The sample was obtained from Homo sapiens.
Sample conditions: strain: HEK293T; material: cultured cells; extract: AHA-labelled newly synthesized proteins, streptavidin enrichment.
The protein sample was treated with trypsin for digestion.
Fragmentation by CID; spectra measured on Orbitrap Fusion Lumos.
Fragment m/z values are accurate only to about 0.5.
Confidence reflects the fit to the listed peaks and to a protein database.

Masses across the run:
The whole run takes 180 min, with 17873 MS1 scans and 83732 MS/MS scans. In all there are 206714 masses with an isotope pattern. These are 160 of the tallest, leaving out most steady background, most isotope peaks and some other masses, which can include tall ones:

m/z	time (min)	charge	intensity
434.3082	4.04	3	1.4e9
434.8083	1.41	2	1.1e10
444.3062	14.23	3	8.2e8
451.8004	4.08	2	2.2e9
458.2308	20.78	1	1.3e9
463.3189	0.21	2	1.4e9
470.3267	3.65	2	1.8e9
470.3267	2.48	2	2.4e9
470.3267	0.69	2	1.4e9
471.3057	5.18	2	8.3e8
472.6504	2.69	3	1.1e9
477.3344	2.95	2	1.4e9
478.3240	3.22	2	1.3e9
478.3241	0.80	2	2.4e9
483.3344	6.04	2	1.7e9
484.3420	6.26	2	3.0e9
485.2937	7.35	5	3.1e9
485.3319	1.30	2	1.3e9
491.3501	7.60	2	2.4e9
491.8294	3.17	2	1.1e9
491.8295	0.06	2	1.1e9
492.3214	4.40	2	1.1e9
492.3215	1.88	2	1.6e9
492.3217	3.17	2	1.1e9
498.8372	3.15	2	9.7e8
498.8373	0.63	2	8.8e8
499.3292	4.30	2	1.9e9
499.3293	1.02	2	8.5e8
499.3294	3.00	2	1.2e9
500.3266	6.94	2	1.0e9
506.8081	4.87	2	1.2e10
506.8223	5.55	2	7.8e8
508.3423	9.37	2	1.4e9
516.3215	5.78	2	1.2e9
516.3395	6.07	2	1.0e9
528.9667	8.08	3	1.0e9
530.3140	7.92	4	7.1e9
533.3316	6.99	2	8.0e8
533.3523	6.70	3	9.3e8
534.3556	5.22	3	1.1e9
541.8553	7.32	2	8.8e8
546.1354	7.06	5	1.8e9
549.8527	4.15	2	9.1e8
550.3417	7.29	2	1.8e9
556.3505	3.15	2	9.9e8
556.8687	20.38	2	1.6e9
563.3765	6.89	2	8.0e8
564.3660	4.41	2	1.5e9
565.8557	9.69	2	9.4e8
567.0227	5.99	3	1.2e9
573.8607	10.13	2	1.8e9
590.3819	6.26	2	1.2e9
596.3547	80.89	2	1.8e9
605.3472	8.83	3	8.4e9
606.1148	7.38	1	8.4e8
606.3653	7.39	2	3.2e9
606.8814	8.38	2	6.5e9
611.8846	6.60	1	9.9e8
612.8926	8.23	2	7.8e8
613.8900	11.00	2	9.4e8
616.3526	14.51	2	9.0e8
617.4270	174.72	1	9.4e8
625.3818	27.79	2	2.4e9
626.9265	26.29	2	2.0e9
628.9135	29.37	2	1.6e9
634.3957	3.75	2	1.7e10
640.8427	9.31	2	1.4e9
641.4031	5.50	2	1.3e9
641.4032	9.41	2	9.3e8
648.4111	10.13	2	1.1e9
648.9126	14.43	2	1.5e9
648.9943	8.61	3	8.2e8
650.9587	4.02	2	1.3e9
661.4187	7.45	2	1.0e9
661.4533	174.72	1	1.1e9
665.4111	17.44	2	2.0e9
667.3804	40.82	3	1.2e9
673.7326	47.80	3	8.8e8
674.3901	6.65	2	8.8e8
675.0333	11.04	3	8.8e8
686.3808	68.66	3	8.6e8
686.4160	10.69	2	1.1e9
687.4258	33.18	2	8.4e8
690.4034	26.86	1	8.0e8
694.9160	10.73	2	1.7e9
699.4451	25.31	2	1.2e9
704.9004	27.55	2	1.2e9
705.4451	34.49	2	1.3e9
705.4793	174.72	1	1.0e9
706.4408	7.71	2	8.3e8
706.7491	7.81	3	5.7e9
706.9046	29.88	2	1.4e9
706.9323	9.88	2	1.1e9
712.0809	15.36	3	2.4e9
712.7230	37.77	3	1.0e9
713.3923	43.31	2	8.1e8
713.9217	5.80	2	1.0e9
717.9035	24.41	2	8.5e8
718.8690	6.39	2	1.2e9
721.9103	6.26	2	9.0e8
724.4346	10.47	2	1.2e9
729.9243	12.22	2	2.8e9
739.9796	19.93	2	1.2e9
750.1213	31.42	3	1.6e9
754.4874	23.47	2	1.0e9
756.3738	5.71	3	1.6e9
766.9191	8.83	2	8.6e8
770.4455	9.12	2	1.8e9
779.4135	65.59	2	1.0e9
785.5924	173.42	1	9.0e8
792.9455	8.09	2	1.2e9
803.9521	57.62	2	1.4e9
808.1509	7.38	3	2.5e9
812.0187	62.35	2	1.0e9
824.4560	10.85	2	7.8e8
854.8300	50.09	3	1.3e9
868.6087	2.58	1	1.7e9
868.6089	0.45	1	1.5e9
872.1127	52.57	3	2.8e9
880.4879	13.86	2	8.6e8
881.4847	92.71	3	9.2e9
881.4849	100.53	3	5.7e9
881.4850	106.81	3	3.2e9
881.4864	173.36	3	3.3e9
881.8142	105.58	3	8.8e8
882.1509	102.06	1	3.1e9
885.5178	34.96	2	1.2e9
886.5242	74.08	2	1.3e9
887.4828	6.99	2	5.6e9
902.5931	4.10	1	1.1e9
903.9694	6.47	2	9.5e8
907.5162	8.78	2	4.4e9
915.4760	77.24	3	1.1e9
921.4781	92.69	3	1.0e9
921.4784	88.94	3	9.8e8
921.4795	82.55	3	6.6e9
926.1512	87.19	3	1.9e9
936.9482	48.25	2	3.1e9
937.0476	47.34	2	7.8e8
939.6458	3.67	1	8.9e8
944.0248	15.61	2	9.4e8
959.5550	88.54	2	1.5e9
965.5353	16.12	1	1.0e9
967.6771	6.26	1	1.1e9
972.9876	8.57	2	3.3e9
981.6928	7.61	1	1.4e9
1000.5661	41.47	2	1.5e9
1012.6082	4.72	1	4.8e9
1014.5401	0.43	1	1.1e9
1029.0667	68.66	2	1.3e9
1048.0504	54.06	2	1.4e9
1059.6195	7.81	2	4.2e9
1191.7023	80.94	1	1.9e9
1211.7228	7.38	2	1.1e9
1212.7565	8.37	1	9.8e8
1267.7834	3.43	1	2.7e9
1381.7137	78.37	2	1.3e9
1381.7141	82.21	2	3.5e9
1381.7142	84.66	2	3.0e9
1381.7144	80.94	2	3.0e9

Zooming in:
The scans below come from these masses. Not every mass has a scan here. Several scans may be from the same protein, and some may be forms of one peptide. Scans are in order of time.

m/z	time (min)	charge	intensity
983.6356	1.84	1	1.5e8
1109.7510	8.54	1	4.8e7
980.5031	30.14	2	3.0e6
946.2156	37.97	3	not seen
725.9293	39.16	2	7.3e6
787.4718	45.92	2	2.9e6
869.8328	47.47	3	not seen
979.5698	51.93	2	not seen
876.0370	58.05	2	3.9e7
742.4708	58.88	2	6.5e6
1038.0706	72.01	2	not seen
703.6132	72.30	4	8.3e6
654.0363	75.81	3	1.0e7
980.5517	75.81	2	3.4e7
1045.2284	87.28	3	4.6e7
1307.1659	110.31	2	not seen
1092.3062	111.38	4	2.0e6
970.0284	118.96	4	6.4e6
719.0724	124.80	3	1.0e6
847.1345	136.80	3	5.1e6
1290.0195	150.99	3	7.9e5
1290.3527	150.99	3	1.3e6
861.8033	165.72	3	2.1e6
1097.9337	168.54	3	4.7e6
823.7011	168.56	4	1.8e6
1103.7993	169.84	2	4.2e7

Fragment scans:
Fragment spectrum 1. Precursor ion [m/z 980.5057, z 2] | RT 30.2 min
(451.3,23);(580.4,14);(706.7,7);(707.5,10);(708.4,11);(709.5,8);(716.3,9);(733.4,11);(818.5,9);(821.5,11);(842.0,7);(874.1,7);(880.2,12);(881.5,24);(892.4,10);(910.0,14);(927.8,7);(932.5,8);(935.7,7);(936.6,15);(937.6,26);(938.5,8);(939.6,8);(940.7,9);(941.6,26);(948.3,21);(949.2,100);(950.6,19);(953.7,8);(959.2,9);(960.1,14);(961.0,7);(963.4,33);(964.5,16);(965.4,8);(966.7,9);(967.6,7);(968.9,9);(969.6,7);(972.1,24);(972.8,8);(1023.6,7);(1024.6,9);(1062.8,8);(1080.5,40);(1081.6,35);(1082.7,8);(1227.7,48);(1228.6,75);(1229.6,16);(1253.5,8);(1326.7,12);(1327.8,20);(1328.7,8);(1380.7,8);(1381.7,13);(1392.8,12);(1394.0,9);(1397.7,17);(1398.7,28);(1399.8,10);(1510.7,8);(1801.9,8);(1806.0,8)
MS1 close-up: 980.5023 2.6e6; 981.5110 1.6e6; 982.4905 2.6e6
Fragment ions: y1 (451.3), y2 (580.4), y3 (708.4), y4 (821.5), y5 (936.6), y6 (1023.6), y7 (1080.5), y8 (1227.7), y9 (1326.7), y10 (1397.7), b7 (733.4), b8 (880.2), b9 (937.6), b10 (1024.6), b13 (1380.7), b7-NH3 (716.3), b9 isotope (938.5)
Candidate: YDGQVAVFGSDLQEK[+304.2071]
Conf.: very high, 99%
Next best: none found

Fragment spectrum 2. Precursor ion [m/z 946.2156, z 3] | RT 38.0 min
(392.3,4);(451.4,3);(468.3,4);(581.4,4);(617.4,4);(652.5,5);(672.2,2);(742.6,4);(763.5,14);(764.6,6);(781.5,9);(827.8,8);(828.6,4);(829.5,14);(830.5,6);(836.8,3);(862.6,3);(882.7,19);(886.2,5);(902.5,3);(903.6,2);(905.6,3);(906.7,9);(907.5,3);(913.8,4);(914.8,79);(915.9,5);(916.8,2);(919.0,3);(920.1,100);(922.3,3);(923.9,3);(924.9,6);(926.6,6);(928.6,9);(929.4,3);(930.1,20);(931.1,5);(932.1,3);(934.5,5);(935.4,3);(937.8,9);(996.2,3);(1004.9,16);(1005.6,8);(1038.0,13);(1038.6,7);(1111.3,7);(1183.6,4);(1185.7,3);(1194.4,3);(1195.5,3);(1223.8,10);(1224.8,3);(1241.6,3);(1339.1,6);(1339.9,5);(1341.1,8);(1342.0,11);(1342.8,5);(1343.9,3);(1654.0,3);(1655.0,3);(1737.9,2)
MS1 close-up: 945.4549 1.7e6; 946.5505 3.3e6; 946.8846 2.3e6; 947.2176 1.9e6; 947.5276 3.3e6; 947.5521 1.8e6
Fragment ions: y1 (451.4), y4 (763.5), y9 (1654.0), y9^2+ (827.8), y11^2+ (906.7), y13^2+ (1004.9), b1 (392.3), b3 (617.4), b5 (829.5), b6 (926.6), b9 (1183.6), b14^2+ (1038.0), y4 isotope (764.6), b5 isotope (830.5), y9 isotope (1655.0)
Candidate: [+304.2071]-SPQPDPVGTPTIFK[+304.2071]PQSK[+304.2071]
Conf.: very high, 99%
Next best: none found

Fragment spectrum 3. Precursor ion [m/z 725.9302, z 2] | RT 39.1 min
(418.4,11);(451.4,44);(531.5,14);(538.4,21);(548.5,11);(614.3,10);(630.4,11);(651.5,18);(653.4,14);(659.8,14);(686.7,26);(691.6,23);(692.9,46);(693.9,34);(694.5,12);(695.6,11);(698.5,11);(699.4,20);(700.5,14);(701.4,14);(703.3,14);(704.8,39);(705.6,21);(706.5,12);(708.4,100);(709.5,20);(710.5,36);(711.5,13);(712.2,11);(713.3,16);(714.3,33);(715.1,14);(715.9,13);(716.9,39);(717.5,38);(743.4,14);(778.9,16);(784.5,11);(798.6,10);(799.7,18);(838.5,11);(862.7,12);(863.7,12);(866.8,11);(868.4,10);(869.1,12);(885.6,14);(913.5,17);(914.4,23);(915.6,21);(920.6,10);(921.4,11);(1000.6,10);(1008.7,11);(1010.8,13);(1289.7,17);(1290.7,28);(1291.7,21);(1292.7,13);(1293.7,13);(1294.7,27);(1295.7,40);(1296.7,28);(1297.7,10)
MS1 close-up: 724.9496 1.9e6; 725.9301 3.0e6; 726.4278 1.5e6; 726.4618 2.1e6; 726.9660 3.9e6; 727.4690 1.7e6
Fragment ions: y1 (451.4), y3 (651.5), y4 (798.6), y5 (885.6), b3 (653.4), b5 (913.5), b6 (1000.6), y2 or a2 (538.4), p-H2O^2+ (716.9)
Candidate: [+304.2071]-NFSFLSK[+304.2071]
Conf.: high, 90%
Next best: none found

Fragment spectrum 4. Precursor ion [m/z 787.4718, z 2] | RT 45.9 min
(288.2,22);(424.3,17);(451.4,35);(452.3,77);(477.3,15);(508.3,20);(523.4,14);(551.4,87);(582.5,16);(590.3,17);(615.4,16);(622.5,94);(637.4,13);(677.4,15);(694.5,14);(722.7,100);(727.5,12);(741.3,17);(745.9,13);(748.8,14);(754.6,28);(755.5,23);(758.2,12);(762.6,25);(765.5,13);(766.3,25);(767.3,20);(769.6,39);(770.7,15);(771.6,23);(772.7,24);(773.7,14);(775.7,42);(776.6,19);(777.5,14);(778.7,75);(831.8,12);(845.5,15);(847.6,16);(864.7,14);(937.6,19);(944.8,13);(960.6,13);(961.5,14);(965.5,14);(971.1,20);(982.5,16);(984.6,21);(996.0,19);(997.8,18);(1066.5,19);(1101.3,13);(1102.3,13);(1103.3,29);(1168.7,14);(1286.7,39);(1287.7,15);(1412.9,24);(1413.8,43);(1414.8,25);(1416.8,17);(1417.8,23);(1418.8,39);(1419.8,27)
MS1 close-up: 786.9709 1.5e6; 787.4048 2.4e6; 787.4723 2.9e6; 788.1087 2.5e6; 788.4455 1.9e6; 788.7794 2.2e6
Fragment ions: y1 (451.4), y2 (508.3), y3 (637.4), y6 (984.6), y8 (1168.7), b2 (477.3), b3 (590.3), b4 (677.4), b6 (937.6), b7 (1066.5), p-H2O^2+ (778.7)
Candidate: [+304.2071]-TAISLFEGK[+304.2071]
Conf.: very high, 99%
Next best: none found

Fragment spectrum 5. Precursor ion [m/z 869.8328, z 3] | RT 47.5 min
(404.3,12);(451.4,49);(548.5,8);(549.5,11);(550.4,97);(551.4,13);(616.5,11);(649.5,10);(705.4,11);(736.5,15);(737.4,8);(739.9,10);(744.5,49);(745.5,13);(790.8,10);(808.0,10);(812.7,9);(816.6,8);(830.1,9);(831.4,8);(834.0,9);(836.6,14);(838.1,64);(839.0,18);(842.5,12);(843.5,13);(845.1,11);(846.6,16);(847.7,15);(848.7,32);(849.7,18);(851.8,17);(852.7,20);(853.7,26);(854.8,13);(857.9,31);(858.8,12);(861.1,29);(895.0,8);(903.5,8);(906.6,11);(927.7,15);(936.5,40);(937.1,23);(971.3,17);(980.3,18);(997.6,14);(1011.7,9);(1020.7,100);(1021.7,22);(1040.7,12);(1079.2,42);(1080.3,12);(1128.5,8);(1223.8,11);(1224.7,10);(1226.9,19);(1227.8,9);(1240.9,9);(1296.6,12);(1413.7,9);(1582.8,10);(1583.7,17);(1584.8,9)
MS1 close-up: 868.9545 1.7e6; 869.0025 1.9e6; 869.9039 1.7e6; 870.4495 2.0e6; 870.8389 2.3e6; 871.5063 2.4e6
Fragment ions: y1 (451.4), y2 (550.4), y3 (649.5), y4 (736.5), y6 (906.6), b1 (404.3), b3 (616.5), b4 (744.5), b7 (1040.7), b14^2+ (808.0), b15^2+ (851.8), b17^2+ (936.5), b18^2+ (980.3), b20^2+ (1079.2), b15-H2O^2+ (842.5), b17-H2O^2+ (927.7), b18-H2O^2+ (971.3), b19-H2O^2+ (1020.7), y2 isotope (551.4), y4 isotope (737.4), b4 isotope (745.5)
Candidate: [+304.2071]-VVLQPQAGSSQGASSGLSVVK[+304.2071]
Conf.: very high, 99%
Next best: none found

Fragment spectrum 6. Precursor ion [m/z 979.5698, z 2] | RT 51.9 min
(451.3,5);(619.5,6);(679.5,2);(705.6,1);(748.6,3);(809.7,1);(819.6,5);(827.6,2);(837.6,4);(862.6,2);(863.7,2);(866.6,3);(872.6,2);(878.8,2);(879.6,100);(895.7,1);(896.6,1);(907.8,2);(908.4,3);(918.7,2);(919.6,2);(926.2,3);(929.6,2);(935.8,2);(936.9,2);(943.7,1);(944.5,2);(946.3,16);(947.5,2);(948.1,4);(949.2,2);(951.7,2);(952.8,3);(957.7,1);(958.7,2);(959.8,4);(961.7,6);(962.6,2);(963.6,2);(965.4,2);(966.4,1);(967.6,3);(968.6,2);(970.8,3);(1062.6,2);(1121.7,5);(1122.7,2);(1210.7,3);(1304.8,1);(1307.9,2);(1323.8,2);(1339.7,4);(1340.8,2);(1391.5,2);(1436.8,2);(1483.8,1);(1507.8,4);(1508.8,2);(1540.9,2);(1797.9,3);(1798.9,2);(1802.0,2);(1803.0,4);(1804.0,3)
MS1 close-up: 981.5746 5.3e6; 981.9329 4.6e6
Fragment ions: y1 (451.3), y3 (619.5), y4 (748.6), y7 (1121.7), b6 (837.6), b9 (1210.7), b10 (1339.7), b11 (1436.8), b12 (1507.8), b6-H2O (819.6), p-H2O^2+ (970.8), y7 isotope (1122.7), b10 isotope (1340.8), b12 isotope (1508.8)
Candidate: [+304.2071]-AVGASFPLYEPAK[+304.2071]
Conf.: high, 90%
Next best: none found

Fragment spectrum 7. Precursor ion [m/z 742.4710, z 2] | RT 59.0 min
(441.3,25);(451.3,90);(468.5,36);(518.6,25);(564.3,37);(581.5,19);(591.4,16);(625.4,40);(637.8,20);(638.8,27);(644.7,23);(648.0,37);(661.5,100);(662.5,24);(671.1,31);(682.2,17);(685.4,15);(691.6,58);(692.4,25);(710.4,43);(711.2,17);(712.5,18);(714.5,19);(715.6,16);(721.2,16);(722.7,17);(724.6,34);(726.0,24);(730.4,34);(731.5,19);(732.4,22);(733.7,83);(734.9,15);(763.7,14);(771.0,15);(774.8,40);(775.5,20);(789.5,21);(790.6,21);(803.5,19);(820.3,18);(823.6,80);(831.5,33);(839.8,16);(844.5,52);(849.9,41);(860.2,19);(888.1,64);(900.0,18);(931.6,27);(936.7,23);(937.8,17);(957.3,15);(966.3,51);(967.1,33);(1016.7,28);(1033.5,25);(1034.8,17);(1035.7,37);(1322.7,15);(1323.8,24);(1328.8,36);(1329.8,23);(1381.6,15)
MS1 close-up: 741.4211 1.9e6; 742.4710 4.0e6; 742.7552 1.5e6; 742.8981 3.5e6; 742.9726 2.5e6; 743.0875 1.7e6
Fragment ions: y1 (451.3), y2 (564.3), y3 (661.5), y6 (1016.7), b2 (581.5), b3 (710.4), b4 (823.6), b6 (1033.5), p-H2O^2+ (733.7), y3 isotope (662.5), b3 isotope (711.2)
Candidate: [+304.2071]-YLEIPLK[+304.2071]
Conf.: very high, 99%
Next best: none found

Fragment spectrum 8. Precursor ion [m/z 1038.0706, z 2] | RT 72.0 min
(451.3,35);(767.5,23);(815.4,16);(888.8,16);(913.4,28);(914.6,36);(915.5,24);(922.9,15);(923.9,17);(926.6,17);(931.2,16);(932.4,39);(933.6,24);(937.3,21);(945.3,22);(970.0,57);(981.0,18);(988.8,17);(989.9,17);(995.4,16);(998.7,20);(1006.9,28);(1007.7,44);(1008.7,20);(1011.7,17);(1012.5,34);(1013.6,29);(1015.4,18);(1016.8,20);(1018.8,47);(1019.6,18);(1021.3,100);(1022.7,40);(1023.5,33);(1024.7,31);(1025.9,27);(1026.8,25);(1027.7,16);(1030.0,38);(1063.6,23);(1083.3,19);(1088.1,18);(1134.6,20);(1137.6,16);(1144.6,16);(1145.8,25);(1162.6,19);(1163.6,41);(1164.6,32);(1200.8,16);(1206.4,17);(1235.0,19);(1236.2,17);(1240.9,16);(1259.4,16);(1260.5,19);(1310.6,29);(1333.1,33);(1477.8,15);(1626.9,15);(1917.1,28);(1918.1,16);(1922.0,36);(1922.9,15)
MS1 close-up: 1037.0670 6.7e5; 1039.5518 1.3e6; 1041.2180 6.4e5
Fragment ions: no assignments
Candidate: unidentified

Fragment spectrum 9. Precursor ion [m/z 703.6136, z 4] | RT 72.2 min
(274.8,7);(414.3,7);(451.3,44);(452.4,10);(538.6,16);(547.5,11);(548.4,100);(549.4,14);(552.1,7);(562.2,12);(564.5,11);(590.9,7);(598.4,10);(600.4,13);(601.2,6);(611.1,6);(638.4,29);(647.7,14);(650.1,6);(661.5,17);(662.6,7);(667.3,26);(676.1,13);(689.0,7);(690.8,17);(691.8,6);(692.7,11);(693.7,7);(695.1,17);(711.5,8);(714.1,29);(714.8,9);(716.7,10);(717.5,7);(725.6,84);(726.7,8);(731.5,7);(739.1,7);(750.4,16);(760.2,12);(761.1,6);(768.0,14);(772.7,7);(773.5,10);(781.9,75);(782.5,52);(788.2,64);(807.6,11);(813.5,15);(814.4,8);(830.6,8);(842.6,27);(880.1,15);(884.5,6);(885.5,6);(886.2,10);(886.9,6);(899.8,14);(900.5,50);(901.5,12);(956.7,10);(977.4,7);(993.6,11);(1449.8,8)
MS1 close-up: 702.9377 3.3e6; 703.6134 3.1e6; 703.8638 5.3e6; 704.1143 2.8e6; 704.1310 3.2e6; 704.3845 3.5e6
Fragment ions: y3 (451.3), y4 (598.4), y6 (813.5), y7 (900.5), y10^2+ (600.4), y17^2+ (993.6), b10^2+ (650.1), b11^2+ (714.1), b13^2+ (842.6), b14^2+ (899.8), b15^2+ (956.7), a3 (548.4), a4 (661.5), y3 isotope (452.4), y6 isotope (814.4), y7 isotope (901.5)
Candidate: [+304.2071]-AVTLHDQGTAQWADLSSQFYLR
Conf.: very high, 99%
Next best: none found

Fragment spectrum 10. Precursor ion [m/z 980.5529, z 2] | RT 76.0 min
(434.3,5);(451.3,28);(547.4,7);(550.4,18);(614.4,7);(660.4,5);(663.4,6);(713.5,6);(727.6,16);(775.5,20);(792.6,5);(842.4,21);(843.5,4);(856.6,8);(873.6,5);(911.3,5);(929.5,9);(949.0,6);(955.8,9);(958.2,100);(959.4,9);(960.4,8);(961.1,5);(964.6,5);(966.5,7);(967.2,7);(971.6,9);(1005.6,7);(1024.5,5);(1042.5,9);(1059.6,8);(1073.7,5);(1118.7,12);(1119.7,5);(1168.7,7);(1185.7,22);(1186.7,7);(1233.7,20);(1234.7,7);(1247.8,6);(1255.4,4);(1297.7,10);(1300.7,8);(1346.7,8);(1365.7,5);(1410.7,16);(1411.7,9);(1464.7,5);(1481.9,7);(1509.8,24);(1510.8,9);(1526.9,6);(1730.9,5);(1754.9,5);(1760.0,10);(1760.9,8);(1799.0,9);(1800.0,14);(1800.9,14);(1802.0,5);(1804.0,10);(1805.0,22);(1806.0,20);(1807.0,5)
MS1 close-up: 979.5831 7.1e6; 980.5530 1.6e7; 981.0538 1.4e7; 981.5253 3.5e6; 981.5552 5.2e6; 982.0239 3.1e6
Fragment ions: y1 (451.3), y2 (614.4), y3 (727.6), y4 (842.4), y7 (1185.7), y8 (1300.7), y10 (1526.9), b2 (547.4), b3 (660.4), b4 (775.5), b6 (1005.6), b7 (1118.7), b8 (1233.7), b9 (1346.7), b10 (1509.8), y7-NH3 (1168.7), a10 (1481.9), p-H2O^2+ (971.6), y4 isotope (843.5), b7 isotope (1119.7), y7 isotope (1186.7), b8 isotope (1234.7), b10 isotope (1510.8)
Candidate: [+304.2071]-ELLDTELDLYK[+304.2071]
Conf.: high, 90%
Next best: none found

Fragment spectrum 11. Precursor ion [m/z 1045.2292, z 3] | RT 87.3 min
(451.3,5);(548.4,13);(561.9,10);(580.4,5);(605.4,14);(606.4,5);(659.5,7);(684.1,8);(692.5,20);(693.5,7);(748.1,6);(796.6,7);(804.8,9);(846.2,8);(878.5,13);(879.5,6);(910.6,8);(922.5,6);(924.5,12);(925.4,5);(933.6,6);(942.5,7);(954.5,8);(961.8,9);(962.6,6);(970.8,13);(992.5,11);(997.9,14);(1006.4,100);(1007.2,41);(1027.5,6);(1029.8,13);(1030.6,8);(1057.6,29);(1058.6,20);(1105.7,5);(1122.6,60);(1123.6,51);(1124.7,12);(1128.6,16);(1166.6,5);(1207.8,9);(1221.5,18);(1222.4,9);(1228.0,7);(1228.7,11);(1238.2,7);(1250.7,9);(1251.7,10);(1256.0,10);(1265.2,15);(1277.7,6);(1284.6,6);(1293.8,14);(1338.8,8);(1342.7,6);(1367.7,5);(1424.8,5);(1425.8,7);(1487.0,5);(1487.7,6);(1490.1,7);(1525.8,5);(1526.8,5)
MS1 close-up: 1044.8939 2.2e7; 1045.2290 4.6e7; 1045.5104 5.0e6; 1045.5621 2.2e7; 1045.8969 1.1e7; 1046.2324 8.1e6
Fragment ions: y1 (451.3), y2 (548.4), y3 (605.4), y4 (692.5), y5 (878.5), y7 (1122.6), y7^2+ (561.9), y9 (1250.7), y11 (1424.8), y12 (1525.8), y20^2+ (1238.2), b3 (659.5), b4 (796.6), b9 (1367.7), b11^2+ (804.8), b14^2+ (942.5), b16^2+ (1006.4), b18^2+ (1128.6), b19^2+ (1221.5), b20^2+ (1265.2), b21^2+ (1293.8), y7-NH3 (1105.7), y17-H2O^2+ (1029.8), y3 isotope (606.4), y4 isotope (693.5), y5 isotope (879.5), y7 isotope (1123.6), y12 isotope (1526.8)
Candidate: [+304.2071]-QLLHN[+0.9840]FPPDQLTSSGAPFWSGPK[+304.2071]
Conf.: moderate, 65%
Next best: [+304.2071]-QLLHNFPPDQ[+0.9840]LTSSGAPFWSGPK[+304.2071] (very low, 15%)
The site of the modification is ambiguous.

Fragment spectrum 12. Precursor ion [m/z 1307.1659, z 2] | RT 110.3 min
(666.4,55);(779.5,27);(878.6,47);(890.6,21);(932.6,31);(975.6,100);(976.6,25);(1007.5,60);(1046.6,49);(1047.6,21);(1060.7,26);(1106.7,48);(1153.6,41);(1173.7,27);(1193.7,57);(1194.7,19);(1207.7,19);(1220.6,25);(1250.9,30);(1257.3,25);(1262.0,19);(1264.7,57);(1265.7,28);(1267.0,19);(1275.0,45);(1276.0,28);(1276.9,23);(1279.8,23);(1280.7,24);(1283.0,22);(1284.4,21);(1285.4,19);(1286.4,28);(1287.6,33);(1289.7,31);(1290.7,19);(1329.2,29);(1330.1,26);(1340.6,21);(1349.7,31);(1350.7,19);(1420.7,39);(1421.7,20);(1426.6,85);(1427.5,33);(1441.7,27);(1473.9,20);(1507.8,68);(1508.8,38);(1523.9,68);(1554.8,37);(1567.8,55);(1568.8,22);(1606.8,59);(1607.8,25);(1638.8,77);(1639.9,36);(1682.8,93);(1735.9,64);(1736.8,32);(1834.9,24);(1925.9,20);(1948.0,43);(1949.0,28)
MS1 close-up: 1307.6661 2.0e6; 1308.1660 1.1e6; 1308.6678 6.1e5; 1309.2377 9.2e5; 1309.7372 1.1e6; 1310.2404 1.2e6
Fragment ions: y8 (975.6), y9 (1046.6), y10 (1193.7), y11 (1264.7), y13 (1507.8), y14 (1606.8), y15 (1735.9), y16 (1834.9), y17 (1948.0), b3 (666.4), b4 (779.5), b6 (1007.5), b7 (1106.7), b8 (1220.6), b9 (1349.7), b10 (1420.7), b11 (1567.8), b12 (1638.8), y7 or b5 (878.6), y8 isotope (976.6), y9 isotope (1047.6), y10 isotope (1194.7), y11 isotope (1265.7), b9 isotope (1350.7), b10 isotope (1421.7), y13 isotope (1508.8), b11 isotope (1568.8), y14 isotope (1607.8), b12 isotope (1639.9), y15 isotope (1736.8), y17 isotope (1949.0)
Candidate: [+304.2071]-DMDLVEVNEAFAPQYLAVER
Conf.: very high, 99%
Next best: none found

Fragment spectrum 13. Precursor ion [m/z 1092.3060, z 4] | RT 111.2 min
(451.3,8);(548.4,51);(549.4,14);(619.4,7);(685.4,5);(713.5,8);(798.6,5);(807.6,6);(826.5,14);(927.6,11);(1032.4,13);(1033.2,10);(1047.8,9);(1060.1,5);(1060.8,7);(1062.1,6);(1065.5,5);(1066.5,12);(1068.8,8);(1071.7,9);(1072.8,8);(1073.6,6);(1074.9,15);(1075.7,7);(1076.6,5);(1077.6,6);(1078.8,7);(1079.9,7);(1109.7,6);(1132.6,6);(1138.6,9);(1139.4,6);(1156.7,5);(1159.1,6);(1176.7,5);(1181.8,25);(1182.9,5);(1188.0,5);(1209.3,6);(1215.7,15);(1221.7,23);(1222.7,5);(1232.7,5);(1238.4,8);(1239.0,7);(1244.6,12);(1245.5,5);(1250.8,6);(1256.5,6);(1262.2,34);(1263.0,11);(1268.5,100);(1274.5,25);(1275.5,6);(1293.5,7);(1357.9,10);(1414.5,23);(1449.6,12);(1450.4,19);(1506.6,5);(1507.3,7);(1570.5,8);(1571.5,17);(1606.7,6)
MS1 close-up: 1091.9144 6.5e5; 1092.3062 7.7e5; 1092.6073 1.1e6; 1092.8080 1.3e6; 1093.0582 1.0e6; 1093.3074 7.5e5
Fragment ions: y1 (451.3), y2 (548.4), y3 (619.4), y5 (807.6), y8 (1156.7), b7 (1071.7), b24^2+ (1449.6), b27^2+ (1570.5), y8-H2O (1138.6), y18-H2O^2+ (1066.5), b5-NH3 (826.5), y2 isotope (549.4), y8-H2O isotope (1139.4)
Candidate: [+304.2071]-AQPLEDLASFQELSQTPGHTEELANGAADSFTSAPK[+304.2071]
Conf.: high, 90%
Next best: none found

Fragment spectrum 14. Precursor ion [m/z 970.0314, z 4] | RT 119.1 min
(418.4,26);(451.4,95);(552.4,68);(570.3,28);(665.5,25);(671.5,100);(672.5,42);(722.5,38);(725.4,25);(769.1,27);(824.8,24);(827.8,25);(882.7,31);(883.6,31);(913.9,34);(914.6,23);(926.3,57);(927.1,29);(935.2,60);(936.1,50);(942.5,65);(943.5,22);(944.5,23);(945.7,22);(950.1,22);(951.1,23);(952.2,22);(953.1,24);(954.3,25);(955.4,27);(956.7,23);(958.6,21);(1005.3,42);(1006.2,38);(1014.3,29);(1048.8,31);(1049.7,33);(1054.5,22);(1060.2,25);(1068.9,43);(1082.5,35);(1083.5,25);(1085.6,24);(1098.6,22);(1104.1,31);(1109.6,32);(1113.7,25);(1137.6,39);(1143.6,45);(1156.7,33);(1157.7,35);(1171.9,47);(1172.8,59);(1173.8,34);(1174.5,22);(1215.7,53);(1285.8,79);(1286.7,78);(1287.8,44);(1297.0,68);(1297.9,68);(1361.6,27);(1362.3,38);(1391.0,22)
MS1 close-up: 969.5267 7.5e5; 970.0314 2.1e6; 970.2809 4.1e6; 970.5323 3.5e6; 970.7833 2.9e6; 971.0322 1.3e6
Fragment ions: y1 (451.4), y2 (552.4), y3 (665.5), y4 (722.5), y8 (1098.6), y14^2+ (882.7), y17^2+ (1005.3), y18^2+ (1048.8), y23^2+ (1297.0), y24^2+ (1361.6), b1 (418.4), b4 (671.5), b9 (1156.7), b10 (1285.8), b16^2+ (935.2), b18^2+ (1014.3), b21^2+ (1171.9), a7 (914.6), y15^2+ or b16-H2O^2+ (926.3), b4 isotope (672.5), b10 isotope (1286.7)
Candidate: [+304.2071]-LGPVPSSTIEPAEAQSASSDLPQVLSTSTGLTK[+304.2071]
Conf.: high, 90%
Next best: none found

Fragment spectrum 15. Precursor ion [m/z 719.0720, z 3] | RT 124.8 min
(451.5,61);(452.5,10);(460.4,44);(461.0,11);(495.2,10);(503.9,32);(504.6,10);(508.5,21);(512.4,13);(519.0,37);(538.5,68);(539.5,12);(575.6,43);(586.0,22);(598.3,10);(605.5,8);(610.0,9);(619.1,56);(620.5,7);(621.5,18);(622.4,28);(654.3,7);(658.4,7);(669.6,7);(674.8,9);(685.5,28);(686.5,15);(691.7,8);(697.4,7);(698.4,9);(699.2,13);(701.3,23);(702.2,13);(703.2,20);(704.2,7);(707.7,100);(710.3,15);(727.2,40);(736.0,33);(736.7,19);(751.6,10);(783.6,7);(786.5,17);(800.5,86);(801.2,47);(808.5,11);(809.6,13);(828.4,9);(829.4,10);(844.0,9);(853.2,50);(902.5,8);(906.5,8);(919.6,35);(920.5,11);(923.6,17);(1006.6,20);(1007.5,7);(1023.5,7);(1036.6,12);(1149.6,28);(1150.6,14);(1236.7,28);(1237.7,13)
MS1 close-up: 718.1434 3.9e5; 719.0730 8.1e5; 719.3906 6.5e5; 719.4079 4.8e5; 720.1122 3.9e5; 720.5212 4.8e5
Fragment ions: y1 (451.5), y2 (508.5), y4 (751.6), y6 (919.6), y6^2+ (460.4), y7 (1006.6), y7^2+ (503.9), b4 (808.5), b5 (923.6), b6 (1036.6), b7 (1149.6), b7^2+ (575.6), b8 (1236.7), b8^2+ (619.1), b10^2+ (703.2), b13^2+ (853.2), y6-NH3 (902.5), b8-H2O^2+ (610.0), b9-H2O^2+ (658.4), b13-H2O^2+ (844.0), y3 or b3 (622.4), y1 isotope (452.5), y6 isotope (920.5), y7 isotope (1007.5), b7 isotope (1150.6), b8 isotope (1237.7)
Candidate: [+304.2071]-GFIWDLISPAENGK[+304.2071]
Conf.: very high, 99%
Next best: none found

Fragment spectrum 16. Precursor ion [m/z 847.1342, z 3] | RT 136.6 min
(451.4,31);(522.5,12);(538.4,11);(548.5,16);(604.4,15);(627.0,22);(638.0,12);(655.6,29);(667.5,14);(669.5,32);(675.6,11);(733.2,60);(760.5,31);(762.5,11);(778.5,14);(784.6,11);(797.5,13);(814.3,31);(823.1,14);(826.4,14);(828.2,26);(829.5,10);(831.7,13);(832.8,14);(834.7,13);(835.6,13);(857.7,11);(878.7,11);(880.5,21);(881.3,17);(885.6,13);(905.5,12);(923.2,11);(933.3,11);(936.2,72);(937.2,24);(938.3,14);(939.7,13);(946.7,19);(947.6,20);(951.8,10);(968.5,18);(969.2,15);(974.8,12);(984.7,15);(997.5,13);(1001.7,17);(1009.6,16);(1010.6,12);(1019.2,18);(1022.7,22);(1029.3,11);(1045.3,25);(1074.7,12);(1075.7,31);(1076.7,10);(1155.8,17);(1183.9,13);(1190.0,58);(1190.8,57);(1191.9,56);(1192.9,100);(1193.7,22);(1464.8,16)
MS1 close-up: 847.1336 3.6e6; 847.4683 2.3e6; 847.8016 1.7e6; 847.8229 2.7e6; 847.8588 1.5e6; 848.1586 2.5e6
Fragment ions: y1 (451.4), y2 (522.5), y3 (669.5), y4 (784.6), y5 (885.6), y6 (984.7), y10 (1464.8), y10^2+ (733.2), y11^2+ (797.5), y14^2+ (933.3), y15^2+ (968.5), y17^2+ (1074.7), b3 (604.4), b4 (675.6), b5 (762.5), b7 (946.7), b8 (1075.7), b10^2+ (655.6), b12^2+ (778.5), b13^2+ (828.2), b14^2+ (878.7), b15^2+ (936.2), b17^2+ (1045.3), b6-H2O (857.7), b8 isotope (1076.7)
Candidate: [+304.2071]-SLVASLAEPDFVVTDFAK[+304.2071] + a sodium ion in place of a proton (+21.982 Da) (site open)
Conf.: high, 90%
Next best: none found

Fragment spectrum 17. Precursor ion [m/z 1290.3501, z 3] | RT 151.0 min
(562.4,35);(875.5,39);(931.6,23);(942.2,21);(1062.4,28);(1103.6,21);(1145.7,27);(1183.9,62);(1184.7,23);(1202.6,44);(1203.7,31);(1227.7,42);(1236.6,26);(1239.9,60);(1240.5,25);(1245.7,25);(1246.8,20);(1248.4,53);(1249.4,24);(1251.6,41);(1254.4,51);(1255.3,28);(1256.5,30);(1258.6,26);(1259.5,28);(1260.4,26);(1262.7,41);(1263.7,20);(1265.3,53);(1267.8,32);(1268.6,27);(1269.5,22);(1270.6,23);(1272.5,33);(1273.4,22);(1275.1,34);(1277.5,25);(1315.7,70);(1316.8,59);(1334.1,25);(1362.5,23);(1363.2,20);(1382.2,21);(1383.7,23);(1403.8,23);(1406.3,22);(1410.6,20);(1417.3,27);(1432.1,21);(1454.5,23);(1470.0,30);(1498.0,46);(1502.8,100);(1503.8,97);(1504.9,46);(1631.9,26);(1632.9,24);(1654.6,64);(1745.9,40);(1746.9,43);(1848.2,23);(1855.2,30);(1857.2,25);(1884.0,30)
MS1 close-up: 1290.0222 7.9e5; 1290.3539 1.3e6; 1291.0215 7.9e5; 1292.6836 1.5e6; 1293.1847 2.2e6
Fragment ions: y7 (931.6), y9 (1145.7), y10 (1258.6), y12 (1502.8), y13 (1631.9), y14 (1746.9), y15 (1884.0), y21^2+ (1277.5), y22^2+ (1334.1), y23^2+ (1383.7), y25^2+ (1498.0), y28^2+ (1654.6), b3 (562.4), b6 (875.5), b8 (1103.6), b9 (1202.6), b10 (1315.7), b17^2+ (1062.4), b19^2+ (1183.9), b24^2+ (1470.0), b30^2+ (1848.2), b9 isotope (1203.7), b10 isotope (1316.8), y12 isotope (1503.8), y13 isotope (1632.9)
Candidate: [+304.2071]-GSIPTDVEVLPTETEIHN[+0.9840]EPFLTLWLTQVER
Conf.: moderate, 70%
Next best: none found

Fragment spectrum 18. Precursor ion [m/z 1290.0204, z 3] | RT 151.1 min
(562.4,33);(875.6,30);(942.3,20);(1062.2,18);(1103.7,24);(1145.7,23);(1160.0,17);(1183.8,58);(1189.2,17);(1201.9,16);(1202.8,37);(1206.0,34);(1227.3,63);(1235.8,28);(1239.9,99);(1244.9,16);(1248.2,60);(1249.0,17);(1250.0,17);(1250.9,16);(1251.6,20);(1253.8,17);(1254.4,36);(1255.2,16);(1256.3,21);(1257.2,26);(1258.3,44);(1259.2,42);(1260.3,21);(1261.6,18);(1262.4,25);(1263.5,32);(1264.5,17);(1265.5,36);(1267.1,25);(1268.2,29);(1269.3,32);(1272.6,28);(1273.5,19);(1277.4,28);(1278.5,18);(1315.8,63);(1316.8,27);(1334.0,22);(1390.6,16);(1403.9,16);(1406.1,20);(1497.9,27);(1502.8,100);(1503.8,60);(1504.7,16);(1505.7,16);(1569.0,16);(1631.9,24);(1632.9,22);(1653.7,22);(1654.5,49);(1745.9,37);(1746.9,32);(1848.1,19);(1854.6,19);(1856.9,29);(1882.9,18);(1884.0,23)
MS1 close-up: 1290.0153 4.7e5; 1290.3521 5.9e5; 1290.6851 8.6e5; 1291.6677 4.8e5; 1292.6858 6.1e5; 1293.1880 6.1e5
Fragment ions: y9 (1145.7), y11 (1406.1), y12 (1502.8), y13 (1631.9), y14 (1745.9), y15 (1882.9), y15^2+ (942.3), y21^2+ (1277.4), y22^2+ (1334.0), y28^2+ (1653.7), b3 (562.4), b6 (875.6), b8 (1103.7), b9 (1202.8), b10 (1315.8), b17^2+ (1062.2), b19^2+ (1183.8), y21-H2O^2+ (1268.2), b23-H2O^2+ (1403.9), b10 isotope (1316.8), y12 isotope (1503.8), y13 isotope (1632.9), y14 isotope (1746.9), y15 isotope (1884.0)
Candidate: [+304.2071]-GSIPTDVEVLPTETEIHNEPFLTLWLTQVER
Conf.: high, 90%
Next best: none found

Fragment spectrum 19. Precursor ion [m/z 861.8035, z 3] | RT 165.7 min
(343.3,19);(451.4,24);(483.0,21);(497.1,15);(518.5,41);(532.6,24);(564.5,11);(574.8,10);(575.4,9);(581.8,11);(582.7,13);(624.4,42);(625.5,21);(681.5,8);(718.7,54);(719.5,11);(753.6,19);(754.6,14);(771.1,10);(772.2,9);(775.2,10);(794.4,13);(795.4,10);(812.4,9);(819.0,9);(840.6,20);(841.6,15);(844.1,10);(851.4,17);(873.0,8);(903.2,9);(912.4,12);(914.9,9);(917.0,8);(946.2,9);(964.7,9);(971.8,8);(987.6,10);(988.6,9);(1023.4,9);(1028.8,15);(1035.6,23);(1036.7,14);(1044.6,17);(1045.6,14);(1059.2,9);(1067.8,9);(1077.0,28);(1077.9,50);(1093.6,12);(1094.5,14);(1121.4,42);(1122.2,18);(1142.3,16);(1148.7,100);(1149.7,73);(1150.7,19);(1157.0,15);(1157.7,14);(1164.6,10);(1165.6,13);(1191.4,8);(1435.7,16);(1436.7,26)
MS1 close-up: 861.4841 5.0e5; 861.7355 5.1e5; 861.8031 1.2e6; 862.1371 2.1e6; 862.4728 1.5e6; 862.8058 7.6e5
Fragment ions: y3 (343.3), y6 (624.4), y7 (753.6), y8 (840.6), y9 (987.6), y10 (1044.6), y13 (1435.7), y13^2+ (718.7), y14^2+ (775.2), b5 (851.4), b6 (964.7), b7 (1035.6), b7^2+ (518.5), b8 (1148.7), b18^2+ (1121.4), b19^2+ (1157.0), y6 isotope (625.5), b7 isotope (1036.7), y10 isotope (1045.6), b8 isotope (1149.7)
Candidate: [+304.2071]-N[+0.9840]GFLNLALPFFGFSEPLAAPR
Conf.: moderate, 65%
Next best: [+304.2071]-NGFLN[+0.9840]LALPFFGFSEPLAAPR (very low, 30%)
The site of the modification is ambiguous.

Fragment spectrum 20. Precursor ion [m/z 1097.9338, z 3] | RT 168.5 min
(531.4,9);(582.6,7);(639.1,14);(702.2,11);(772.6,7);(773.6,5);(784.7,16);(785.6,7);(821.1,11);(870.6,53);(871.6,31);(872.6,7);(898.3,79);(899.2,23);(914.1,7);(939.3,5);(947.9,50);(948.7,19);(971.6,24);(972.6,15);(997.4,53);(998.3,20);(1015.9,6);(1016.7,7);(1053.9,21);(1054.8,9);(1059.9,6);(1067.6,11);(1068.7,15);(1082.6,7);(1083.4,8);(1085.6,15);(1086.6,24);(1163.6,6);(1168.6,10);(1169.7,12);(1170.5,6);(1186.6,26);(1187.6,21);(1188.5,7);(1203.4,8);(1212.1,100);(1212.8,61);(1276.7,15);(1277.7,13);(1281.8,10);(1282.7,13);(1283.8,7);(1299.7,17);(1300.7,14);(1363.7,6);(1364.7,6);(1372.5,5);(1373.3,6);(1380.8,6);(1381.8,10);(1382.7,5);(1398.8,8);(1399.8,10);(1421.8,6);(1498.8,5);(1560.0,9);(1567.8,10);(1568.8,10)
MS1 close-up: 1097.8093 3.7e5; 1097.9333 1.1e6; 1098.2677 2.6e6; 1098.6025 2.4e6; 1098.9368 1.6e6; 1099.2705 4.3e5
Fragment ions: y4 (531.4), y7 (870.6), y8 (971.6), y9 (1085.6), y10 (1186.6), y11 (1299.7), y12 (1398.8), b5 (772.6), b7 (1016.7), b8 (1163.6), b9 (1276.7), b9^2+ (639.1), b10 (1363.7), b12 (1567.8), b14^2+ (898.3), b15^2+ (947.9), b16^2+ (997.4), b17^2+ (1053.9), b20^2+ (1212.1), y9-H2O (1067.6), y9-NH3 (1068.7), y10-H2O (1168.6), y10-NH3 (1169.7), y11-H2O (1281.8), y11-NH3 (1282.7), y12-H2O (1380.8), y7 isotope (871.6), y8 isotope (972.6), y10-NH3 isotope (1170.5), y10 isotope (1187.6), b9 isotope (1277.7), y11-NH3 isotope (1283.8), y11 isotope (1300.7), b10 isotope (1364.7), b12 isotope (1568.8)
Candidate: [+304.2071]-TGPLVEDFLSGFQVVVLTNTPLEDQLR
Conf.: very high, 99%
Next best: none found

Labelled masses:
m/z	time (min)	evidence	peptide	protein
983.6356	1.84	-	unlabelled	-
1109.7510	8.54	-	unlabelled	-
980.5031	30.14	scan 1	YDGQVAVFGSDLQEK[+304.2071]	UBA1
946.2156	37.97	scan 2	[+304.2071]-SPQPDPVGTPTIFK[+304.2071]PQSK[+304.2071]	MKI67
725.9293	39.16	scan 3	[+304.2071]-NFSFLSK[+304.2071]	CHD8 (or a close relative)
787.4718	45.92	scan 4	[+304.2071]-TAISLFEGK[+304.2071]	ACTR8
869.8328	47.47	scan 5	[+304.2071]-VVLQPQAGSSQGASSGLSVVK[+304.2071]	CHD8
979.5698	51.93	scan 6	[+304.2071]-AVGASFPLYEPAK[+304.2071]	MKI67
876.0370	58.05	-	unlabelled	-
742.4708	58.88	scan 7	[+304.2071]-YLEIPLK[+304.2071]	ACTR8
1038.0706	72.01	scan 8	unlabelled	-
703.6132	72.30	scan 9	[+304.2071]-AVTLHDQGTAQWADLSSQFYLR	UBA1
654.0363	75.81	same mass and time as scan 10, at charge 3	[+304.2071]-ELLDTELDLYK[+304.2071]	RBM26
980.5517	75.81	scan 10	[+304.2071]-ELLDTELDLYK[+304.2071]	RBM26
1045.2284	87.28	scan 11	[+304.2071]-QLLHN[+0.9840]FPPDQLTSSGAPFWSGPK[+304.2071] (uncertain)	UBA1, if the peptide is right
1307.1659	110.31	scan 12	[+304.2071]-DMDLVEVNEAFAPQYLAVER	ACAA2
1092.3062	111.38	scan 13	[+304.2071]-AQPLEDLASFQELSQTPGHTEELANGAADSFTSAPK[+304.2071]	MKI67
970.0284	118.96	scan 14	[+304.2071]-LGPVPSSTIEPAEAQSASSDLPQVLSTSTGLTK[+304.2071]	a variant or close relative of RBM26
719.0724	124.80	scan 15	[+304.2071]-GFIWDLISPAENGK[+304.2071]	CHD8
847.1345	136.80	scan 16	[+304.2071]-SLVASLAEPDFVVTDFAK[+304.2071] and a sodium ion in place of a proton (+21.982 Da), position not fixed by the fragments	UBA1
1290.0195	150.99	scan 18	[+304.2071]-GSIPTDVEVLPTETEIHNEPFLTLWLTQVER	MKI67
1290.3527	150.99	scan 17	[+304.2071]-GSIPTDVEVLPTETEIHN[+0.9840]EPFLTLWLTQVER (uncertain)	MKI67, if the peptide is right
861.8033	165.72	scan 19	[+304.2071]-N[+0.9840]GFLNLALPFFGFSEPLAAPR (site uncertain)	UBA1
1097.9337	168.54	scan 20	[+304.2071]-TGPLVEDFLSGFQVVVLTNTPLEDQLR	UBA1
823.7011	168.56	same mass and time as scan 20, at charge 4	[+304.2071]-TGPLVEDFLSGFQVVVLTNTPLEDQLR	UBA1
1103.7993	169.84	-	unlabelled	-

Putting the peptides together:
- Scans 1, 9, 16, 19 and 20: 5 peptides of Ubiquitin-like modifier-activating enzyme 1 (UBA1, P22314). These scans cover residues 98-119, 148-174, 305-322, 451-465 and 924-944 of its 1058 residues. Scan 11 may belong here too.
- Scans 2, 6, 13 and 18: 4 peptides of Proliferation marker protein Ki-67 (MKI67, P46013). These scans cover residues 332-344, 424-454, 2223-2240 and 2912-2947 of its 3256 residues. Scan 17 may belong here too.
- Scans 3, 5 and 15: 3 peptides of Chromodomain-helicase-DNA-binding protein 8 (CHD8, Q9HCK8). These scans cover residues 400-420, 1068-1074 and 1502-1515 of its 2581 residues. 1 of the peptides could also come from a close relative.
- Scans 4 and 7: 2 peptides of Actin-related protein 8 (ACTR8, Q9H981). These scans cover residues 219-225 and 499-507 of its 624 residues.
- Scans 10 and 14: 2 peptides of RNA-binding protein 26 (RBM26, Q5T8P6) or of its close relatives.